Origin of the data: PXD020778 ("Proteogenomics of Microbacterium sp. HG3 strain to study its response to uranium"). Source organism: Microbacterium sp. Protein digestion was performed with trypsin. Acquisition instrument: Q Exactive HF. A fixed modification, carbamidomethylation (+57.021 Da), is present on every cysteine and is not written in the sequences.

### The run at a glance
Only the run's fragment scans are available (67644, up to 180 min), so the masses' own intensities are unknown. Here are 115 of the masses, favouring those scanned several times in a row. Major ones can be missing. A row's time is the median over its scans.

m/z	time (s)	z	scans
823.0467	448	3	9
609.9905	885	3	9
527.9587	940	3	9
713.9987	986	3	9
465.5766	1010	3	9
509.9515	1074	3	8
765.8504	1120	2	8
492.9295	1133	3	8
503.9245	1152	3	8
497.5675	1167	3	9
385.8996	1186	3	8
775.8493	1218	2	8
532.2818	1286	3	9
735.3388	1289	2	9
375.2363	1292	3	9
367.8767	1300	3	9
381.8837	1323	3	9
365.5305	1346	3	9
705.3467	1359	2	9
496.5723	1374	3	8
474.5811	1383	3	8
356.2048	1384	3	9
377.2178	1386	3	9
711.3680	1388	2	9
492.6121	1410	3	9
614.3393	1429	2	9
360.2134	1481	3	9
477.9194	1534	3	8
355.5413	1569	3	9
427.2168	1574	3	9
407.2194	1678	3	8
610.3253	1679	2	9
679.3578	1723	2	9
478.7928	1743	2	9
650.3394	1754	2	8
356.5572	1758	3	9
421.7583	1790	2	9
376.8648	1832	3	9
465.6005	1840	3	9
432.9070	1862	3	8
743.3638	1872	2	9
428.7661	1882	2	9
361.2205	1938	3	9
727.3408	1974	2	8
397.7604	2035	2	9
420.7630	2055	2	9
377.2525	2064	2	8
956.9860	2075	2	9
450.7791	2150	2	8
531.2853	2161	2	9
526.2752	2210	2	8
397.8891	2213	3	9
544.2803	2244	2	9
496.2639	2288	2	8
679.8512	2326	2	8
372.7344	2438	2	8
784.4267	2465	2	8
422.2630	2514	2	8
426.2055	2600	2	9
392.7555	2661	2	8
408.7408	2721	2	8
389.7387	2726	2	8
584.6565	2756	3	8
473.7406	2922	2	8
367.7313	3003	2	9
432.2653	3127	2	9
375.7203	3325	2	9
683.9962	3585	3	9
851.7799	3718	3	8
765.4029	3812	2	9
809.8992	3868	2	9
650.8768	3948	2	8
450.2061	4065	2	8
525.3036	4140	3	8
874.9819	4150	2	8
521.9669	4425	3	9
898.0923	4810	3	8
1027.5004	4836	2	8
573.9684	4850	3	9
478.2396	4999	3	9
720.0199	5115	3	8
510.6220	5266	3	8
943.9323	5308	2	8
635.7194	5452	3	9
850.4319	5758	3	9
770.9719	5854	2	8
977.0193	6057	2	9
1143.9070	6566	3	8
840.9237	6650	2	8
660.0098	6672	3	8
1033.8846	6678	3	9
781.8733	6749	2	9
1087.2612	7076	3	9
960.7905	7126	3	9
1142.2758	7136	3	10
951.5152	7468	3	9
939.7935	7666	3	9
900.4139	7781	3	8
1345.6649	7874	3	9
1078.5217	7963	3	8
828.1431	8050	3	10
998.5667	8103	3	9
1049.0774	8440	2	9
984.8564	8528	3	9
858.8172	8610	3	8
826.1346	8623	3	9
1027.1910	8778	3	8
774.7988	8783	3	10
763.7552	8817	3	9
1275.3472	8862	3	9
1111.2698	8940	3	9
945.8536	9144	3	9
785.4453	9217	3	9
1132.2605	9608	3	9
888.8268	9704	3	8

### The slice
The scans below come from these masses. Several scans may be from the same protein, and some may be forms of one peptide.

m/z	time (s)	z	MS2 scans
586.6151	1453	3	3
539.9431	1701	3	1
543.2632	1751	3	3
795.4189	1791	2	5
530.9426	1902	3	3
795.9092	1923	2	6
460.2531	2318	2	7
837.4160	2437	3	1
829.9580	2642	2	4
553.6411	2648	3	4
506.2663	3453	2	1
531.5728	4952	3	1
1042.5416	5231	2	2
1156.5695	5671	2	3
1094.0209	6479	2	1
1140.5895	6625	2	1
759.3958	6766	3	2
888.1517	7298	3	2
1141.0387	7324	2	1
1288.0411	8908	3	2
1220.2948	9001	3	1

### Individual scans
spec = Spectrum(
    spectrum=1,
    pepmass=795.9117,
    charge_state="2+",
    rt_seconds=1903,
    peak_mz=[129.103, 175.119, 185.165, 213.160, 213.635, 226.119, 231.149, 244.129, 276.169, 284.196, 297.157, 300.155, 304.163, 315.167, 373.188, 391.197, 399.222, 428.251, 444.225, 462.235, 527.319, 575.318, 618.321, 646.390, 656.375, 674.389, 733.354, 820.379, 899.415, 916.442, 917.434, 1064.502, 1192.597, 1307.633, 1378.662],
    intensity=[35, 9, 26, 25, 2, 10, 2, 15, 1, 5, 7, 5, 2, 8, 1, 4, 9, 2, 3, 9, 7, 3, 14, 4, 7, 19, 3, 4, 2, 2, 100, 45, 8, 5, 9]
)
Best match: VLADKFPSDTNVQ[Deamidated]R
Conf.: 90%
Next best: VLADKFPSDTN[Deamidated]VQR 5%
Annotated peaks, assuming the first:
| m/z | ion |
|---|---|
| 175.119 | y1 +R |
| 304.163 | y2 +Q[Deamidated] |
| 618.321 | y5 +TNV |
| 733.354 | y6 +D |
| 820.379 | y7 +S |
| 917.434 | y8 +P |
| 1064.502 | y9 +F |
| 1192.597 | y10 +K |
| 1307.633 | y11 +D |
| 1378.662 | y12 +A |
| 213.160 | b2 +VL |
| 284.196 | b3 +A |
| 399.222 | b4 +D |
| 527.319 | b5 +K |
| 674.389 | b6 +F |
| 899.415 | y8-H2O |
| 656.375 | b6-H2O |
| 185.165 | a2 |
| 646.390 | a6 |
| 244.129 | int. DK |
| 276.169 | int. KF |
| 300.155 | int. LAD |
| 315.167 | int. ADK |
| 391.197 | int. DKF |
| 428.251 | int. LADK |
| 462.235 | int. ADKF |

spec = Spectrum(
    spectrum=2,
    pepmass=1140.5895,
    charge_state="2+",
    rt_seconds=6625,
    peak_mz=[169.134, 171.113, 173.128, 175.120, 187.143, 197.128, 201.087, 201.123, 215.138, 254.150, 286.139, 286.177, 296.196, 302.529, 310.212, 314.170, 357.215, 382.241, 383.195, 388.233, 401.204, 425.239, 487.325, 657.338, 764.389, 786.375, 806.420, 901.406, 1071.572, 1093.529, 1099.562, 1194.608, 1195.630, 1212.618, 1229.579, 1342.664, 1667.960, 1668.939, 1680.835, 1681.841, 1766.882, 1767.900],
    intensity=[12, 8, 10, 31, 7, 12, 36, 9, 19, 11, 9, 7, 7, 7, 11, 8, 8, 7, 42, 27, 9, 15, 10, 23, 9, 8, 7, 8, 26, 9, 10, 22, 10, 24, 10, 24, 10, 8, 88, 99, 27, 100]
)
Best match: AELSLPVLDLSQLDEGPDAAAR
Conf.: 99%
Next best: nothing close
Annotated peaks:
| m/z | ion |
|---|---|
| 175.120 | y1 +R |
| 388.233 | y4 +AAA |
| 657.338 | y7 +GPD |
| 786.375 | y8 +E |
| 901.406 | y9 +D |
| 1229.579 | y12 +SQL |
| 1342.664 | y13 +L |
| 1766.882 | y17 |
| 201.087 | b2 +AE |
| 314.170 | b3 +L |
| 401.204 | b4 +S |
| 383.195 | b4-H2O |
| 286.177 | a3 |
| 169.134 | int. PV-CO |
| 173.128 | int. LS-CO |
| 197.128 | int. PV |
| 201.123 | int. LS |
| 310.212 | int. LPV |
| 425.239 | int. PVLD |

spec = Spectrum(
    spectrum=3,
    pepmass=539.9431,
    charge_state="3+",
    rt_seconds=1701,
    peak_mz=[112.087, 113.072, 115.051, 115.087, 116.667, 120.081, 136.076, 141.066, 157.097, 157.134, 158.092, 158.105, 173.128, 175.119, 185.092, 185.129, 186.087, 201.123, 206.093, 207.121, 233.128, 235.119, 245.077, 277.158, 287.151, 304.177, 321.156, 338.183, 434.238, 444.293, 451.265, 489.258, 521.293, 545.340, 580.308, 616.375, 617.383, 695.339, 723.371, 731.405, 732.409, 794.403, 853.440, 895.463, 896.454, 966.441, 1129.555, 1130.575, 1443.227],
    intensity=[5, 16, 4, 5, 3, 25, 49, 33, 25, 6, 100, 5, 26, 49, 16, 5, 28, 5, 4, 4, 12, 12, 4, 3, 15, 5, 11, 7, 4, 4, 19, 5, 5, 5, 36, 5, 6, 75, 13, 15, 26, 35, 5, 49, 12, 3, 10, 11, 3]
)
Best match: NAFRPHTVDELYR
Conf.: 99%
Next best: nothing close
Annotated peaks:
| m/z | ion |
|---|---|
| 175.119 | y1 +R |
| 338.183 | y2 +Y |
| 451.265 | y3 +L |
| 580.308 | y4 +E |
| 695.339 | y5 +D |
| 794.403 | y6 +V |
| 895.463 | y7 +T |
| 1129.555 | y9 +PH |
| 186.087 | b2 +NA |
| 489.258 | b4 +FR |
| 723.371 | b6 +PH |
| 321.156 | y2-NH3 |
| 434.238 | y3-NH3 |
| 158.092 | a2 |
| 173.128 | int. TV-CO |
| 201.123 | int. TV |
| 235.119 | int. PH |
| 245.077 | int. DE |
| 304.177 | int. FR |
| 112.087 | imm(R-NH3) |
| 120.081 | imm(F) |
| 136.076 | imm(Y) |
Looks chimeric with: SPYDATVVAR (2+, m/z 539.78): b2 185.092, y4 444.293, y5 545.340, y6 616.375, y7 731.405

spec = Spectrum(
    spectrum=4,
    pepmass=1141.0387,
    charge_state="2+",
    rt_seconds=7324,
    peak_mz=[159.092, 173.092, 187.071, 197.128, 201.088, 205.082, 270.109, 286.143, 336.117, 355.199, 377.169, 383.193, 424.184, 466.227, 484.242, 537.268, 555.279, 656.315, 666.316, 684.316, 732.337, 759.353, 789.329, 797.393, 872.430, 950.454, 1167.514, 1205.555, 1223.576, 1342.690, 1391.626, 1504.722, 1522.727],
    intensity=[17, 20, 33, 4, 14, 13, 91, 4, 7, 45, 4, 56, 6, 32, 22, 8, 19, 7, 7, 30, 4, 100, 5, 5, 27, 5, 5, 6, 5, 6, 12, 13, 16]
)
Best match: LYGPTEAAFDGTWLPGDITAEG
Conf.: 90%
Next best: nothing close
Annotated peaks:
| m/z | ion |
|---|---|
| 205.082 | y2 +EG |
| 377.169 | y4 +TA |
| 759.353 | y8 |
| 872.430 | y9 +L |
| 950.454 | b9 |
| 1223.576 | b12 +DGT |
| 1522.727 | b14 +WL |
| 187.071 | y2-H2O |
| 1205.555 | b12-H2O |
| 1391.626 | b13-H2O |
| 1504.722 | b14-H2O |
| 270.109 | int. PGD |
| 383.193 | int. LPGD |
| 484.242 | int. PGDIT |
| 555.279 | int. PGDITA |
| 159.092 | imm(W) |

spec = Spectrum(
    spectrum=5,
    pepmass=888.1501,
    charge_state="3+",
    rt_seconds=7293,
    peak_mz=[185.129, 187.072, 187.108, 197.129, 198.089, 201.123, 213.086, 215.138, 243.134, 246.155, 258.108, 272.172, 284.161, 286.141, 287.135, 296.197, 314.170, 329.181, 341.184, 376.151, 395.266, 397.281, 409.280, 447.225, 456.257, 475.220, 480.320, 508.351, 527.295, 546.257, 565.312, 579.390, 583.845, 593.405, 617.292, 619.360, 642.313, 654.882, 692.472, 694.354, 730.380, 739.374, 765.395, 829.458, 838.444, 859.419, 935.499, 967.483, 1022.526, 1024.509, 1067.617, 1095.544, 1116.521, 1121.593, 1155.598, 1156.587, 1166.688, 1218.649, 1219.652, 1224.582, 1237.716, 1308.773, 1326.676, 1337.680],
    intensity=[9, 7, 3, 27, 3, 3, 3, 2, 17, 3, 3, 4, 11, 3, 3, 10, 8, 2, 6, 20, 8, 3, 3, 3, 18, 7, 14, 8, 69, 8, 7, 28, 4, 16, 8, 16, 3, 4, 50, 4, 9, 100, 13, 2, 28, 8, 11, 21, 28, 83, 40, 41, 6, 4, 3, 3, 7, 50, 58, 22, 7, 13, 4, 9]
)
Best match: no peptide assigned
Some peaks fit a peptide that may have been co-isolated: GTGAWTVQTALSLGVPVSGIAEATFAR (3+, m/z 887.47): y2 246.155, b4 287.135, y5 565.312, y6 694.354, y9 935.499, y10 1022.526, y11 1121.593, y12 1218.649

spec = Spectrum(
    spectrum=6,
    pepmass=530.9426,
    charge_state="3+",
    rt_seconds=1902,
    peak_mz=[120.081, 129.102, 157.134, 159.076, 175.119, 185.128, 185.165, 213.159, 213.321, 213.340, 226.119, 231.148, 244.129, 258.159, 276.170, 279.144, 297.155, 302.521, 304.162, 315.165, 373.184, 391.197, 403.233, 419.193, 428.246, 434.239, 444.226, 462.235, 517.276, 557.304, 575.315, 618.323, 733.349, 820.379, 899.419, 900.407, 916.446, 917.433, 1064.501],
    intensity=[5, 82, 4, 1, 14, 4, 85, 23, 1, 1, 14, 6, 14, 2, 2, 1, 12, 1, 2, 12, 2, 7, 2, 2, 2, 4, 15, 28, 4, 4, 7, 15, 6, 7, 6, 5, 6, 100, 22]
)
Same neutral mass as scan 1, at another charge and at about the same time. Recurring here: scan 1's b2, y1, y2, y5, y6, y7, y8 and y9.
Best match: VLADKFPSDTNVQ[Deamidated]R
Conf.: 98%
Next best: nothing close
Annotated peaks:
| m/z | ion |
|---|---|
| 175.119 | y1 +R |
| 304.162 | y2 +Q[Deamidated] |
| 403.233 | y3 +V |
| 517.276 | y4 +N |
| 618.323 | y5 +T |
| 733.349 | y6 +D |
| 820.379 | y7 +S |
| 917.433 | y8 +P |
| 1064.501 | y9 +F |
| 213.159 | b2 +VL |
| 899.419 | y8-H2O |
| 900.407 | y8-NH3 |
| 185.165 | a2 |
| 157.134 | int. LA-CO |
| 185.128 | int. LA |
| 244.129 | int. DK |
| 276.170 | int. KF |
| 315.165 | int. ADK |
| 391.197 | int. DKF |
| 462.235 | int. ADKF |
| 120.081 | imm(F) |

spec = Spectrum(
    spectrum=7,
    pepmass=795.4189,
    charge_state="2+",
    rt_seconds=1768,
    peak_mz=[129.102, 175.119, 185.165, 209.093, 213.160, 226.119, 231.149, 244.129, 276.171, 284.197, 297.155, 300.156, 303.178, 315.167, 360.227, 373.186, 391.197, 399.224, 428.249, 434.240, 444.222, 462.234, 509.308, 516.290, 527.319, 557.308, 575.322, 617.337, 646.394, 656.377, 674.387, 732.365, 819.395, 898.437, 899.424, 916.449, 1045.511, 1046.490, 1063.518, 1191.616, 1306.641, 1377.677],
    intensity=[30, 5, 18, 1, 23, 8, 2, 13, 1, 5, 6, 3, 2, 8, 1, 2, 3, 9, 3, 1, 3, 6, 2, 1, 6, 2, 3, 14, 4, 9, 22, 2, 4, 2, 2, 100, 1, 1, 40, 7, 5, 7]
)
Relative to scan 6, the neutral mass is about 0.98 Da lighter. Recurring here: scan 6's b2 and y1. Shifted by that mass: that scan's y2 to 303.178, y4 to 516.290, y5 to 617.337, y6 to 732.365, y7 to 819.395.
Best match: VLADKFPSDTNVQR
Conf.: 99%
Next best: nothing close
Annotated peaks:
| m/z | ion |
|---|---|
| 175.119 | y1 +R |
| 303.178 | y2 +Q |
| 516.290 | y4 +NV |
| 617.337 | y5 +T |
| 732.365 | y6 +D |
| 819.395 | y7 +S |
| 916.449 | y8 +P |
| 1063.518 | y9 +F |
| 1191.616 | y10 +K |
| 1306.641 | y11 +D |
| 1377.677 | y12 +A |
| 213.160 | b2 +VL |
| 284.197 | b3 +A |
| 399.224 | b4 +D |
| 527.319 | b5 +K |
| 674.387 | b6 +F |
| 898.437 | y8-H2O |
| 899.424 | y8-NH3 |
| 1045.511 | y9-H2O |
| 1046.490 | y9-NH3 |
| 509.308 | b5-H2O |
| 656.377 | b6-H2O |
| 185.165 | a2 |
| 646.394 | a6 |
| 244.129 | int. DK |
| 276.171 | int. KF |
| 300.156 | int. LAD |
| 315.167 | int. ADK |
| 391.197 | int. DKF |
| 428.249 | int. LADK |
| 462.234 | int. ADKF |

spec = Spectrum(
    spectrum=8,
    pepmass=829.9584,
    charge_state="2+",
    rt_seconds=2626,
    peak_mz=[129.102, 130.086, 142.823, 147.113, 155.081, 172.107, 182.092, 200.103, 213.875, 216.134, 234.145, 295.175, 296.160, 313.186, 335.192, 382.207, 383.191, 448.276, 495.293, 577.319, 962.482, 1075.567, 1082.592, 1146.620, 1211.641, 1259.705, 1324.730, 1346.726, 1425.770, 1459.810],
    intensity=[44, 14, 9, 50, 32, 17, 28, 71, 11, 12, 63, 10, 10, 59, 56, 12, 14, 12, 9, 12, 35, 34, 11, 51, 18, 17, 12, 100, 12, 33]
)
Best match: QAISLAINRDEITSK
Conf.: 99%
Next best: nothing close
Annotated peaks:
| m/z | ion |
|---|---|
| 147.113 | y1 +K |
| 234.145 | y2 +S |
| 335.192 | y3 +T |
| 448.276 | y4 +I |
| 577.319 | y5 +E |
| 962.482 | y8 +NRD |
| 1075.567 | y9 +I |
| 1146.620 | y10 +A |
| 1259.705 | y11 +L |
| 1346.726 | y12 +S |
| 1459.810 | y13 +I |
| 200.103 | b2 +QA |
| 313.186 | b3 +I |
| 1082.592 | b10 |
| 1211.641 | b11 +E |
| 1324.730 | b12 +I |
| 1425.770 | b13 +T |
| 129.102 | y1-H2O |
| 130.086 | y1-NH3 |
| 216.134 | y2-H2O |
| 182.092 | b2-H2O |
| 295.175 | b3-H2O |
| 296.160 | b3-NH3 |
| 382.207 | b4-H2O |
| 383.191 | b4-NH3 |
| 495.293 | b5-H2O |
| 172.107 | a2 |

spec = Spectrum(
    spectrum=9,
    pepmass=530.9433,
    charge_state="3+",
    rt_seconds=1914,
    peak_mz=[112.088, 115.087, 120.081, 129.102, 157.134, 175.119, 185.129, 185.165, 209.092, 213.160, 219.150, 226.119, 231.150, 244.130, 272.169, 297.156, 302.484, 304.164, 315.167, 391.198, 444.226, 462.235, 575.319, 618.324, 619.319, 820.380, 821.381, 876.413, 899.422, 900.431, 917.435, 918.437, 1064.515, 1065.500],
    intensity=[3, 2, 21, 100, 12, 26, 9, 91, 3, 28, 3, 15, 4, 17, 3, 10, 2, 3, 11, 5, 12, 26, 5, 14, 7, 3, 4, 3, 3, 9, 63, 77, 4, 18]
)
Same neutral mass as scan 1, at another charge and at about the same time. Shared peaks include that scan's b2, y1, y2, y5, y7, y8 and y9.
Best match: VLADKFPSDTNVQ[Deamidated]R
Conf.: 95%
Next best: VLADKFPSDTN[Deamidated]VQR 5%
Annotated peaks, assuming the first:
| m/z | ion |
|---|---|
| 175.119 | y1 +R |
| 304.164 | y2 +Q[Deamidated] |
| 618.324 | y5 +TNV |
| 820.380 | y7 +SD |
| 917.435 | y8 +P |
| 1064.515 | y9 +F |
| 213.160 | b2 +VL |
| 899.422 | y8-H2O |
| 185.165 | a2 |
| 157.134 | int. LA-CO |
| 185.129 | int. LA |
| 244.130 | int. DK |
| 315.167 | int. ADK |
| 391.198 | int. DKF |
| 462.235 | int. ADKF |
| 112.088 | imm(R-NH3) |
| 120.081 | imm(F) |

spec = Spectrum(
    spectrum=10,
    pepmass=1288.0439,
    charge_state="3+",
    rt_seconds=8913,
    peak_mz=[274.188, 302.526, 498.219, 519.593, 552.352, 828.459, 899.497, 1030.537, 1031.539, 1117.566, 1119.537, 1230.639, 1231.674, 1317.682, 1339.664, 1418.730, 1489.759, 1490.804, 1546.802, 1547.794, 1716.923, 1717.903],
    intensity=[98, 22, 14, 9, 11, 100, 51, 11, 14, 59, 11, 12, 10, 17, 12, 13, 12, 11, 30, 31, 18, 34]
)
Best match: unassigned

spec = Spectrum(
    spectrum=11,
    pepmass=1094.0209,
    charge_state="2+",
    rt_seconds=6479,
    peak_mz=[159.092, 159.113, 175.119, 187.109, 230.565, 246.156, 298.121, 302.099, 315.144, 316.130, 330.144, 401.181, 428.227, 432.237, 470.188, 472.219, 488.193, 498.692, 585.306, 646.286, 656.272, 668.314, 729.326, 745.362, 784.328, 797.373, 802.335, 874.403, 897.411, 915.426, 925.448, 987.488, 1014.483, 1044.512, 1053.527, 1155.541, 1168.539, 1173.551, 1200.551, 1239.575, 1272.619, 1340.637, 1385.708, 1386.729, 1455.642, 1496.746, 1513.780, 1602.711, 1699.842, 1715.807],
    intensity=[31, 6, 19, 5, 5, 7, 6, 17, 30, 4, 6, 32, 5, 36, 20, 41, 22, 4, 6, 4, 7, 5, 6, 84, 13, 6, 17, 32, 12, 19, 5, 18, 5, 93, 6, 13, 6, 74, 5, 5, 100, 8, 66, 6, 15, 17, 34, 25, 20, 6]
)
Best match: SVDGEWQIVEGLEPTDWAR
Conf.: 99%
Next best: nothing close
Annotated peaks:
| m/z | ion |
|---|---|
| 175.119 | y1 +R |
| 246.156 | y2 +A |
| 432.237 | y3 +W |
| 745.362 | y6 +PTD |
| 874.403 | y7 +E |
| 987.488 | y8 +L |
| 1044.512 | y9 +G |
| 1173.551 | y10 +E |
| 1272.619 | y11 +V |
| 1385.708 | y12 +I |
| 1513.780 | y13 +Q |
| 1699.842 | y14 +W |
| 187.109 | b2 +SV |
| 488.193 | b5 +DGE |
| 802.335 | b7 +WQ |
| 915.426 | b8 +I |
| 1014.483 | b9 +V |
| 1200.551 | b11 +EG |
| 1155.541 | y10-H2O |
| 1496.746 | y13-NH3 |
| 470.188 | b5-H2O |
| 656.272 | b6-H2O |
| 784.328 | b7-H2O |
| 897.411 | b8-H2O |
| 159.113 | a2 |
| 302.099 | int. DGE |
| 315.144 | int. WQ |
| 316.130 | int. EW |
| 428.227 | int. WQI |
| 159.092 | imm(W) |

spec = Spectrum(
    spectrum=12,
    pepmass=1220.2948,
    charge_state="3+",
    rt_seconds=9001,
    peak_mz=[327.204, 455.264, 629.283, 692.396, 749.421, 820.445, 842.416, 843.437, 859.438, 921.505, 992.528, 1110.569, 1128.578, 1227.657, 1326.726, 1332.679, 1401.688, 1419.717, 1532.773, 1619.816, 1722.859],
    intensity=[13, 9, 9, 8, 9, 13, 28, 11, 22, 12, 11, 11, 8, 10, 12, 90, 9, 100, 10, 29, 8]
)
Best match: NLVGAFWAPTAVVGDLDELASLSPNEATAGFAEVVK
Conf.: 90%
Next best: nothing close
Annotated peaks:
| m/z | ion |
|---|---|
| 692.396 | y6 |
| 749.421 | y7 +G |
| 820.445 | y8 +A |
| 921.505 | y9 +T |
| 992.528 | y10 +A |
| 1332.679 | y13 +PNE |
| 1419.717 | y14 +S |
| 1532.773 | y15 +L |
| 1619.816 | y16 +S |
| 327.204 | b3 +NLV |
| 455.264 | b5 +GA |
| 859.438 | b8 +FWA |
| 1128.578 | b11 +PTA |
| 1227.657 | b12 +V |
| 1326.726 | b13 +V |
| 1401.688 | y14-H2O |
| 842.416 | b8-NH3 |
| 1110.569 | b11-H2O |

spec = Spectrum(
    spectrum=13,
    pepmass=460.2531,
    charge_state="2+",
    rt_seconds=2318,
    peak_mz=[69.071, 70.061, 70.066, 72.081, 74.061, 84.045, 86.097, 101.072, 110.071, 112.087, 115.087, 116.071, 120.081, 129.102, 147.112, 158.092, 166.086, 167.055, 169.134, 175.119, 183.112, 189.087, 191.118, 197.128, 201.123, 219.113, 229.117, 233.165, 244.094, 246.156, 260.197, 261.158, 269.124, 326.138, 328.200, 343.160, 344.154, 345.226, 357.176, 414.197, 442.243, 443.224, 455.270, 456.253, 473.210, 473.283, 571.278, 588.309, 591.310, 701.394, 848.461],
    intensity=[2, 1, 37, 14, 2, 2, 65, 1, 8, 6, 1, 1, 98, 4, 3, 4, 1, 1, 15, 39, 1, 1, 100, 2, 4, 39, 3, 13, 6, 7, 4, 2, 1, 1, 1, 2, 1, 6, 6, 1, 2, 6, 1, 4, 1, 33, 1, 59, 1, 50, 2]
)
Best match: AFIDQVAR
Conf.: 99%
Next best: nothing close
Annotated peaks:
| m/z | ion |
|---|---|
| 175.119 | y1 +R |
| 246.156 | y2 +A |
| 345.226 | y3 +V |
| 473.283 | y4 +Q |
| 588.309 | y5 +D |
| 701.394 | y6 +I |
| 848.461 | y7 +F |
| 219.113 | b2 +AF |
| 158.092 | y1-NH3 |
| 328.200 | y3-NH3 |
| 455.270 | y4-H2O |
| 456.253 | y4-NH3 |
| 571.278 | y5-NH3 |
| 191.118 | a2 |
| 201.123 | int. ID-CO |
| 229.117 | int. ID |
| 233.165 | int. FI-CO |
| 244.094 | int. DQ |
| 261.158 | int. FI |
| 343.160 | int. DQV |
| 357.176 | int. IDQ |
| 414.197 | int. DQVA |
| 72.081 | imm(V) |
| 84.045 | imm(Q-NH3) |
| 86.097 | imm(L/I) |
| 101.072 | imm(Q) |
| 112.087 | imm(R-NH3) |
| 120.081 | imm(F) |

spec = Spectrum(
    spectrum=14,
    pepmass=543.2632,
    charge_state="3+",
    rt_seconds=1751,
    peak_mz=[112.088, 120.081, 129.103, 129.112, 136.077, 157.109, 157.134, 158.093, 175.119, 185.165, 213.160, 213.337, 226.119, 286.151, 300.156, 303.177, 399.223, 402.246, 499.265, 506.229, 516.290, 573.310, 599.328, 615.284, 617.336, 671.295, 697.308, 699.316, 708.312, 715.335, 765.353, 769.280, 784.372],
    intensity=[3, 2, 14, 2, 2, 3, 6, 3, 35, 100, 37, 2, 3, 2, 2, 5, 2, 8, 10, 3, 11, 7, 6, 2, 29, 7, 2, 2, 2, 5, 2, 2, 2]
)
Compared with scan 7, the neutral mass is about 37.94 Da heavier. Recurring here: that scan's b2, b4, y1, y2, y4 and y5.
Best match: VLADKFPSDTNVQR with a calcium ion in place of two protons (+37.947 Da); the site is not settled
Conf.: 90%
Next best: nothing close
Annotated peaks:
| m/z | ion |
|---|---|
| 175.119 | y1 +R |
| 303.177 | y2 +Q |
| 402.246 | y3 +V |
| 516.290 | y4 +N |
| 617.336 | y5 +T |
| 615.284 | y10²⁺ |
| 708.312 | y12²⁺ +AD |
| 213.160 | b2 +VL |
| 399.223 | b4 +AD |
| 506.229 | b9²⁺ |
| 157.109 | y1-H2O |
| 158.093 | y1-NH3 |
| 286.151 | y2-NH3 |
| 499.265 | y4-NH3 |
| 599.328 | y5-H2O |
| 699.316 | y12-H2O²⁺ |
| 185.165 | a2 |
| 300.156 | int. LAD |
| 112.088 | imm(R-NH3) |
| 120.081 | imm(F) |
| 129.112 | imm(R) |

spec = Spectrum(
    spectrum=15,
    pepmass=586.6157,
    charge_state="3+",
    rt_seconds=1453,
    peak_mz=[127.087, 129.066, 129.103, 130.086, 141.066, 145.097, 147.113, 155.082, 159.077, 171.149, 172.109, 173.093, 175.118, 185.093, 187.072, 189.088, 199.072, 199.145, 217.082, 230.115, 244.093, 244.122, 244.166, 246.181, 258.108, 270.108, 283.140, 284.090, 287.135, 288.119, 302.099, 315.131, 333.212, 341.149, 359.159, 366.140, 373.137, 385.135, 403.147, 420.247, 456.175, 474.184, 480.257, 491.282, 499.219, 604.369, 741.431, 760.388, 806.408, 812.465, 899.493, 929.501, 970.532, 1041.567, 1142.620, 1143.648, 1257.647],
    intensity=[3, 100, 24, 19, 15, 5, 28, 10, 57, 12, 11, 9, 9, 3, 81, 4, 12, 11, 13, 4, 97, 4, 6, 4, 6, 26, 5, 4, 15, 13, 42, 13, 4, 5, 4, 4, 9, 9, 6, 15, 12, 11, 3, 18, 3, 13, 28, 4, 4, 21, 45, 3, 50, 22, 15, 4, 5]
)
Best match: GADADADTAASAHLASSVK
Conf.: 99%
Next best: nothing close
Annotated peaks:
| m/z | ion |
|---|---|
| 147.113 | y1 +K |
| 246.181 | y2 +V |
| 333.212 | y3 +S |
| 420.247 | y4 +S |
| 491.282 | y5 +A |
| 604.369 | y6 +L |
| 741.431 | y7 +H |
| 812.465 | y8 +A |
| 899.493 | y9 +S |
| 970.532 | y10 +A |
| 1041.567 | y11 +A |
| 1142.620 | y12 +T |
| 1257.647 | y13 +D |
| 129.066 | b2 +GA |
| 244.093 | b3 +D |
| 315.131 | b4 +A |
| 129.103 | y1-H2O |
| 130.086 | y1-NH3 |
| 287.135 | a4 |
| 141.066 | int. AS-H2O |
| 145.097 | int. TA-CO |
| 155.082 | int. TA-H2O |
| 159.077 | int. AS |
| 173.093 | int. TA |
| 187.072 | int. AD |
| 189.088 | int. DT-CO |
| 199.072 | int. DT-H2O |
| 217.082 | int. DT |
| 230.115 | int. AAS |
| 258.108 | int. ADA |
| 270.108 | int. ADT-H2O |
| 288.119 | int. ADT |
| 302.099 | int. DAD |
| 359.159 | int. ADTA |
| 373.137 | int. ADAD |
| 403.147 | int. DADT |

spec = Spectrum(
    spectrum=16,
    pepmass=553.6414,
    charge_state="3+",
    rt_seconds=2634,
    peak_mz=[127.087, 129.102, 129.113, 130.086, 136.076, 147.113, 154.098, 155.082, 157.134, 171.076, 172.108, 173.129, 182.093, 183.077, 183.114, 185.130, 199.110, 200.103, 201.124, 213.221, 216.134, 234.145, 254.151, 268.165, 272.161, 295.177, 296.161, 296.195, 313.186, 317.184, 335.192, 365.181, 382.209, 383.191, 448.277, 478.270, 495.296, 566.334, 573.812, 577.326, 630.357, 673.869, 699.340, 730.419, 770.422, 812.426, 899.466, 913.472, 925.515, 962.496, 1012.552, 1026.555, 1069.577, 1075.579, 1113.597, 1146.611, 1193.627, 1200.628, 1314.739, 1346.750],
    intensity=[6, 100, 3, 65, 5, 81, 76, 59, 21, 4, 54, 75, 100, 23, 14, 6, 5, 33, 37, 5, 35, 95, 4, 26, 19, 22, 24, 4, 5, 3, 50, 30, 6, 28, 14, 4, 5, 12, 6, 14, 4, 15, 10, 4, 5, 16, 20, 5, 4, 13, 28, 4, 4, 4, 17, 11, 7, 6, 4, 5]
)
Same neutral mass as scan 8, at another charge and at about the same time. The peaks in common include that scan's y2, y3, y4, y5, y8, y9, y10 and y12.
Best match: QAISLAINRDEITSK
Conf.: 99%
Next best: nothing close
Annotated peaks:
| m/z | ion |
|---|---|
| 147.113 | y1 +K |
| 234.145 | y2 +S |
| 335.192 | y3 +T |
| 448.277 | y4 +I |
| 577.326 | y5 +E |
| 962.496 | y8 +NRD |
| 1075.579 | y9 +I |
| 1146.611 | y10 +A |
| 573.812 | y10²⁺ |
| 630.357 | y11²⁺ +L |
| 1346.750 | y12 +S |
| 673.869 | y12²⁺ |
| 730.419 | y13²⁺ +I |
| 200.103 | b2 +QA |
| 313.186 | b3 +I |
| 129.102 | y1-H2O |
| 130.086 | y1-NH3 |
| 216.134 | y2-H2O |
| 317.184 | y3-H2O |
| 182.093 | b2-H2O |
| 183.077 | b2-NH3 |
| 295.177 | b3-H2O |
| 296.161 | b3-NH3 |
| 382.209 | b4-H2O |
| 383.191 | b4-NH3 |
| 495.296 | b5-H2O |
| 566.334 | b6-H2O |
| 1193.627 | b11-H2O |
| 172.108 | a2 |
| 157.134 | int. AI-CO |
| 173.129 | int. IS-CO |
| 183.114 | int. IS-H2O |
| 185.130 | int. AI |
| 201.124 | int. IS |
| 254.151 | int. AIS-H2O |
| 272.161 | int. AIS |
| 129.113 | imm(R) |

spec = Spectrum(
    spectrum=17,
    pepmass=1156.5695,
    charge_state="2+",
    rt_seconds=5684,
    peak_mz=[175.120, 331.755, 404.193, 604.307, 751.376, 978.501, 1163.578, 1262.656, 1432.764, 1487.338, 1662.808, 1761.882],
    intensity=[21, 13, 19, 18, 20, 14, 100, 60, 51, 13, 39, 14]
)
Best match: FAFNAVDDGLVGQQVFAGEATR
Conf.: 90%
Next best: nothing close
Annotated peaks:
| m/z | ion |
|---|---|
| 175.120 | y1 +R |
| 604.307 | y6 |
| 751.376 | y7 +F |
| 978.501 | y9 +QV |
| 1163.578 | y11 +GQ |
| 1262.656 | y12 +V |
| 1432.764 | y14 +GL |
| 1662.808 | y16 +DD |
| 1761.882 | y17 +V |
| 404.193 | int. AFNA |

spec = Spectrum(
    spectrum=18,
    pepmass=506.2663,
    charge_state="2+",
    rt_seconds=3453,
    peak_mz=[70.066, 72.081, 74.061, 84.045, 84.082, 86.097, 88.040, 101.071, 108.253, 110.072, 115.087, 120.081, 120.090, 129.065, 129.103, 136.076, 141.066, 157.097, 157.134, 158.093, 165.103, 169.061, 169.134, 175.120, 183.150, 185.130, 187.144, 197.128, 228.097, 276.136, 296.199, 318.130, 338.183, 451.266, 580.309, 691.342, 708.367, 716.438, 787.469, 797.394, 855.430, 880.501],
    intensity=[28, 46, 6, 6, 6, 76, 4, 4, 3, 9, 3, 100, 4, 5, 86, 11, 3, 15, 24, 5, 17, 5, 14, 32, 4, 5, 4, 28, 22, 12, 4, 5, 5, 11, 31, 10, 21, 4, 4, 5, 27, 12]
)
Best match: GVFQELYR
Conf.: 99%
Next best: nothing close
Annotated peaks:
| m/z | ion |
|---|---|
| 175.120 | y1 +R |
| 338.183 | y2 +Y |
| 451.266 | y3 +L |
| 580.309 | y4 +E |
| 708.367 | y5 +Q |
| 855.430 | y6 +F |
| 157.097 | b2 +GV |
| 158.093 | y1-NH3 |
| 691.342 | y5-NH3 |
| 129.103 | a2 |
| 276.136 | int. FQ |
| 72.081 | imm(V) |
| 84.045 | imm(E-H2O) |
| 86.097 | imm(L/I) |
| 101.071 | imm(Q) |
| 120.081 | imm(F) |
| 136.076 | imm(Y) |

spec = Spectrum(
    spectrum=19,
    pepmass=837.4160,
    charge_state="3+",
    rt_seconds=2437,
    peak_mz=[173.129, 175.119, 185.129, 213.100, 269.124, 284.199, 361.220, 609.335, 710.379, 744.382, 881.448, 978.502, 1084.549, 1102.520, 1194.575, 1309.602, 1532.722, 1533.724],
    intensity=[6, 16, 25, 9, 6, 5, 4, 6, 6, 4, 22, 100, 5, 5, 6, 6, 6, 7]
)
Best match: AIVEGHHGSITVDSEPGNTTFSVR
Conf.: 90%
Next best: nothing close
Annotated peaks:
| m/z | ion |
|---|---|
| 175.119 | y1 +R |
| 361.220 | y3 +SV |
| 609.335 | y5 +TF |
| 710.379 | y6 +T |
| 881.448 | y8 +GN |
| 978.502 | y9 +P |
| 1194.575 | y11 +SE |
| 1309.602 | y12 +D |
| 185.129 | b2 +AI |
| 284.199 | b3 +V |
| 744.382 | b7 |
| 1532.722 | b15 |
| 1084.549 | b11-H2O |
| 269.124 | int. PGN |
| 1533.724 | b15 iso1 |

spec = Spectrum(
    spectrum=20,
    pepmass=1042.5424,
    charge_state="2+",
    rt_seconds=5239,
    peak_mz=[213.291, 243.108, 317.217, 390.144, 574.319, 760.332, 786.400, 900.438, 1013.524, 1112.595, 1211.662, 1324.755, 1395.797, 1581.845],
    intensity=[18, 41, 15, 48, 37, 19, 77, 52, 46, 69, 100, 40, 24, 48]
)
Best match: NGAM[Oxidation]LGEAIVVLNPDAADGLK
Conf.: 99%
Next best: nothing close
Annotated peaks:
| m/z | ion |
|---|---|
| 317.217 | y3 +GLK |
| 574.319 | y6 +AAD |
| 786.400 | y8 +PD |
| 900.438 | y9 +N |
| 1013.524 | y10 +L |
| 1112.595 | y11 +V |
| 1211.662 | y12 +V |
| 1324.755 | y13 +I |
| 1395.797 | y14 +A |
| 1581.845 | y16 +GE |
| 243.108 | b3 +NGA |
| 390.144 | b4 +M[Oxidation] |
| 760.332 | b8 |

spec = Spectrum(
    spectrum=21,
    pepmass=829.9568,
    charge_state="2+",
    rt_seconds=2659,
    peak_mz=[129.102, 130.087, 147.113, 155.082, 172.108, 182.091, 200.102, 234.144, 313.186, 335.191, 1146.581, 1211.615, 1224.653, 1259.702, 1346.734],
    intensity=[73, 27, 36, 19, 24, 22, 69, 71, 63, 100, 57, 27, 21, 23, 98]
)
Same precursor as scan 8. Shared peaks include that scan's b2, b3, y1, y2, y3, y11 and y12.
Best match: QAISLAINRDEITSK
Conf.: 99%
Next best: nothing close
Annotated peaks:
| m/z | ion |
|---|---|
| 147.113 | y1 +K |
| 234.144 | y2 +S |
| 335.191 | y3 +T |
| 1259.702 | y11 |
| 1346.734 | y12 +S |
| 200.102 | b2 +QA |
| 313.186 | b3 +I |
| 129.102 | y1-H2O |
| 130.087 | y1-NH3 |
| 182.091 | b2-H2O |
| 172.108 | a2 |

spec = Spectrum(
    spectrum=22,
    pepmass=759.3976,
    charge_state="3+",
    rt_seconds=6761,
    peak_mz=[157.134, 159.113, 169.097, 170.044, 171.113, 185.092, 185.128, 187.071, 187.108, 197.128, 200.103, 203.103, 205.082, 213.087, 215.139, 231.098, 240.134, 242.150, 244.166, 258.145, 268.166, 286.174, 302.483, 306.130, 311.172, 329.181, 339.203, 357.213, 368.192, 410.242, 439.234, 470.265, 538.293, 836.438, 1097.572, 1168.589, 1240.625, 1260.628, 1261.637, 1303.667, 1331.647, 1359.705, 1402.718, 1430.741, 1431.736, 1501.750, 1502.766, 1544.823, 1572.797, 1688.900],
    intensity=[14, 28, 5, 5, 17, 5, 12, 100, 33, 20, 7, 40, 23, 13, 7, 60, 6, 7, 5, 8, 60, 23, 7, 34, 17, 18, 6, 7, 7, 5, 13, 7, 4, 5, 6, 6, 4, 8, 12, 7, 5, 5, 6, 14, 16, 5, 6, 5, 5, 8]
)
Best match: VSVAAGALDGLLDRDAYVALTEG
Conf.: 60%
Next best: nothing close
Annotated peaks:
| m/z | ion |
|---|---|
| 205.082 | y2 +EG |
| 306.130 | y3 +T |
| 187.108 | b2 +VS |
| 286.174 | b3 +V |
| 357.213 | b4 +A |
| 187.071 | y2-H2O |
| 169.097 | b2-H2O |
| 268.166 | b3-H2O |
| 339.203 | b4-H2O |
| 410.242 | b5-H2O |
| 538.293 | b7-H2O |
| 159.113 | a2 |
| 157.134 | int. AL-CO |
| 171.113 | int. VA |
| 185.128 | int. AL |
| 197.128 | int. LT-H2O |
| 200.103 | int. AAG |
| 203.103 | int. TE-CO |
| 213.087 | int. TE-H2O |
| 215.139 | int. LT |
| 231.098 | int. TE |
| 240.134 | int. SVA-H2O |
| 242.150 | int. VAA |
| 258.145 | int. SVA |
| 329.181 | int. SVAA |

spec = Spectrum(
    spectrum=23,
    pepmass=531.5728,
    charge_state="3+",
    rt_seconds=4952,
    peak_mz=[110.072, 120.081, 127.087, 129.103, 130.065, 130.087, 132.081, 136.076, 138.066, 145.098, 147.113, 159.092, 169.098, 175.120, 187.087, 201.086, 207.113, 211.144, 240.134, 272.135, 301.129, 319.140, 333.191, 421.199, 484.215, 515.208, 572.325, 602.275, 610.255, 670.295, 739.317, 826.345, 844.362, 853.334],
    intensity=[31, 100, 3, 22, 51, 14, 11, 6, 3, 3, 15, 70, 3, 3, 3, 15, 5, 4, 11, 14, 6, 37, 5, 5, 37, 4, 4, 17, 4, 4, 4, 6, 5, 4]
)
Best match: RDPDWSSFPWHY
Conf.: 90%
Next best: nothing close
Annotated peaks:
| m/z | ion |
|---|---|
| 319.140 | y2 +HY |
| 602.275 | y4 +PW |
| 272.135 | b2 +RD |
| 484.215 | b4 +PD |
| 670.295 | b5 +W |
| 844.362 | b7 +SS |
| 301.129 | y2-H2O |
| 739.317 | b6-H2O |
| 826.345 | b7-H2O |
| 421.199 | int. PWH |
| 110.072 | imm(H) |
| 120.081 | imm(F) |
| 136.076 | imm(Y) |
| 159.092 | imm(W) |

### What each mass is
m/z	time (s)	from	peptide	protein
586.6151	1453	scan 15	GADADADTAASAHLASSVK	-
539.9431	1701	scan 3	NAFRPHTVDELYR	1,4-dihydroxy-2-naphthoyl-CoA synthase (A0ACD4B834)
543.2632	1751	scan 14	VLADKFPSDTNVQR and a calcium ion in place of two protons (+37.947 Da), position not fixed by the fragments	-
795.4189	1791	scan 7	VLADKFPSDTNVQR	-
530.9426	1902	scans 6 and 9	VLADKFPSDTNVQ[Deamidated]R	-
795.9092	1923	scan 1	VLADKFPSDTNVQ[Deamidated]R (site uncertain)	-
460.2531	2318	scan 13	AFIDQVAR	-
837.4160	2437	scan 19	AIVEGHHGSITVDSEPGNTTFSVR	-
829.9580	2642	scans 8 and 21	QAISLAINRDEITSK	-
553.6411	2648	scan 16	QAISLAINRDEITSK	-
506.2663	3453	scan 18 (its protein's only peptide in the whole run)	GVFQELYR	PucR family transcriptional regulator (A0AAD4A0P2) (rests on one peptide)
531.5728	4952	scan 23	RDPDWSSFPWHY	1,4-dihydroxy-2-naphthoyl-CoA synthase (A0ACD4B834)
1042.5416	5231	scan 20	NGAM[Oxidation]LGEAIVVLNPDAADGLK	-
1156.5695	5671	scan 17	FAFNAVDDGLVGQQVFAGEATR	1,4-dihydroxy-2-naphthoyl-CoA synthase (A0ACD4B834)
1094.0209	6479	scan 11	SVDGEWQIVEGLEPTDWAR	-
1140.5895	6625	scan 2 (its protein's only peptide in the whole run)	AELSLPVLDLSQLDEGPDAAAR	2-oxobutyrate oxidase (A0A4Y4B3Q4) (rests on one peptide)
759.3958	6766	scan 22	VSVAAGALDGLLDRDAYVALTEG (uncertain)	-
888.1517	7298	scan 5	unknown	-
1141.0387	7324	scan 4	LYGPTEAAFDGTWLPGDITAEG	-
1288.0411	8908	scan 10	unknown	-
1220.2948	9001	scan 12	NLVGAFWAPTAVVGDLDELASLSPNEATAGFAEVVK	-

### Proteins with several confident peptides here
- Scans 3, 17 and 23: 3 peptides of 1,4-dihydroxy-2-naphthoyl-CoA synthase (NMQ05_03820, A0ACD4B834, Microbacterium maritypicum). These scans cover residues 49-61, 255-276 and 295-306 of its 306 residues.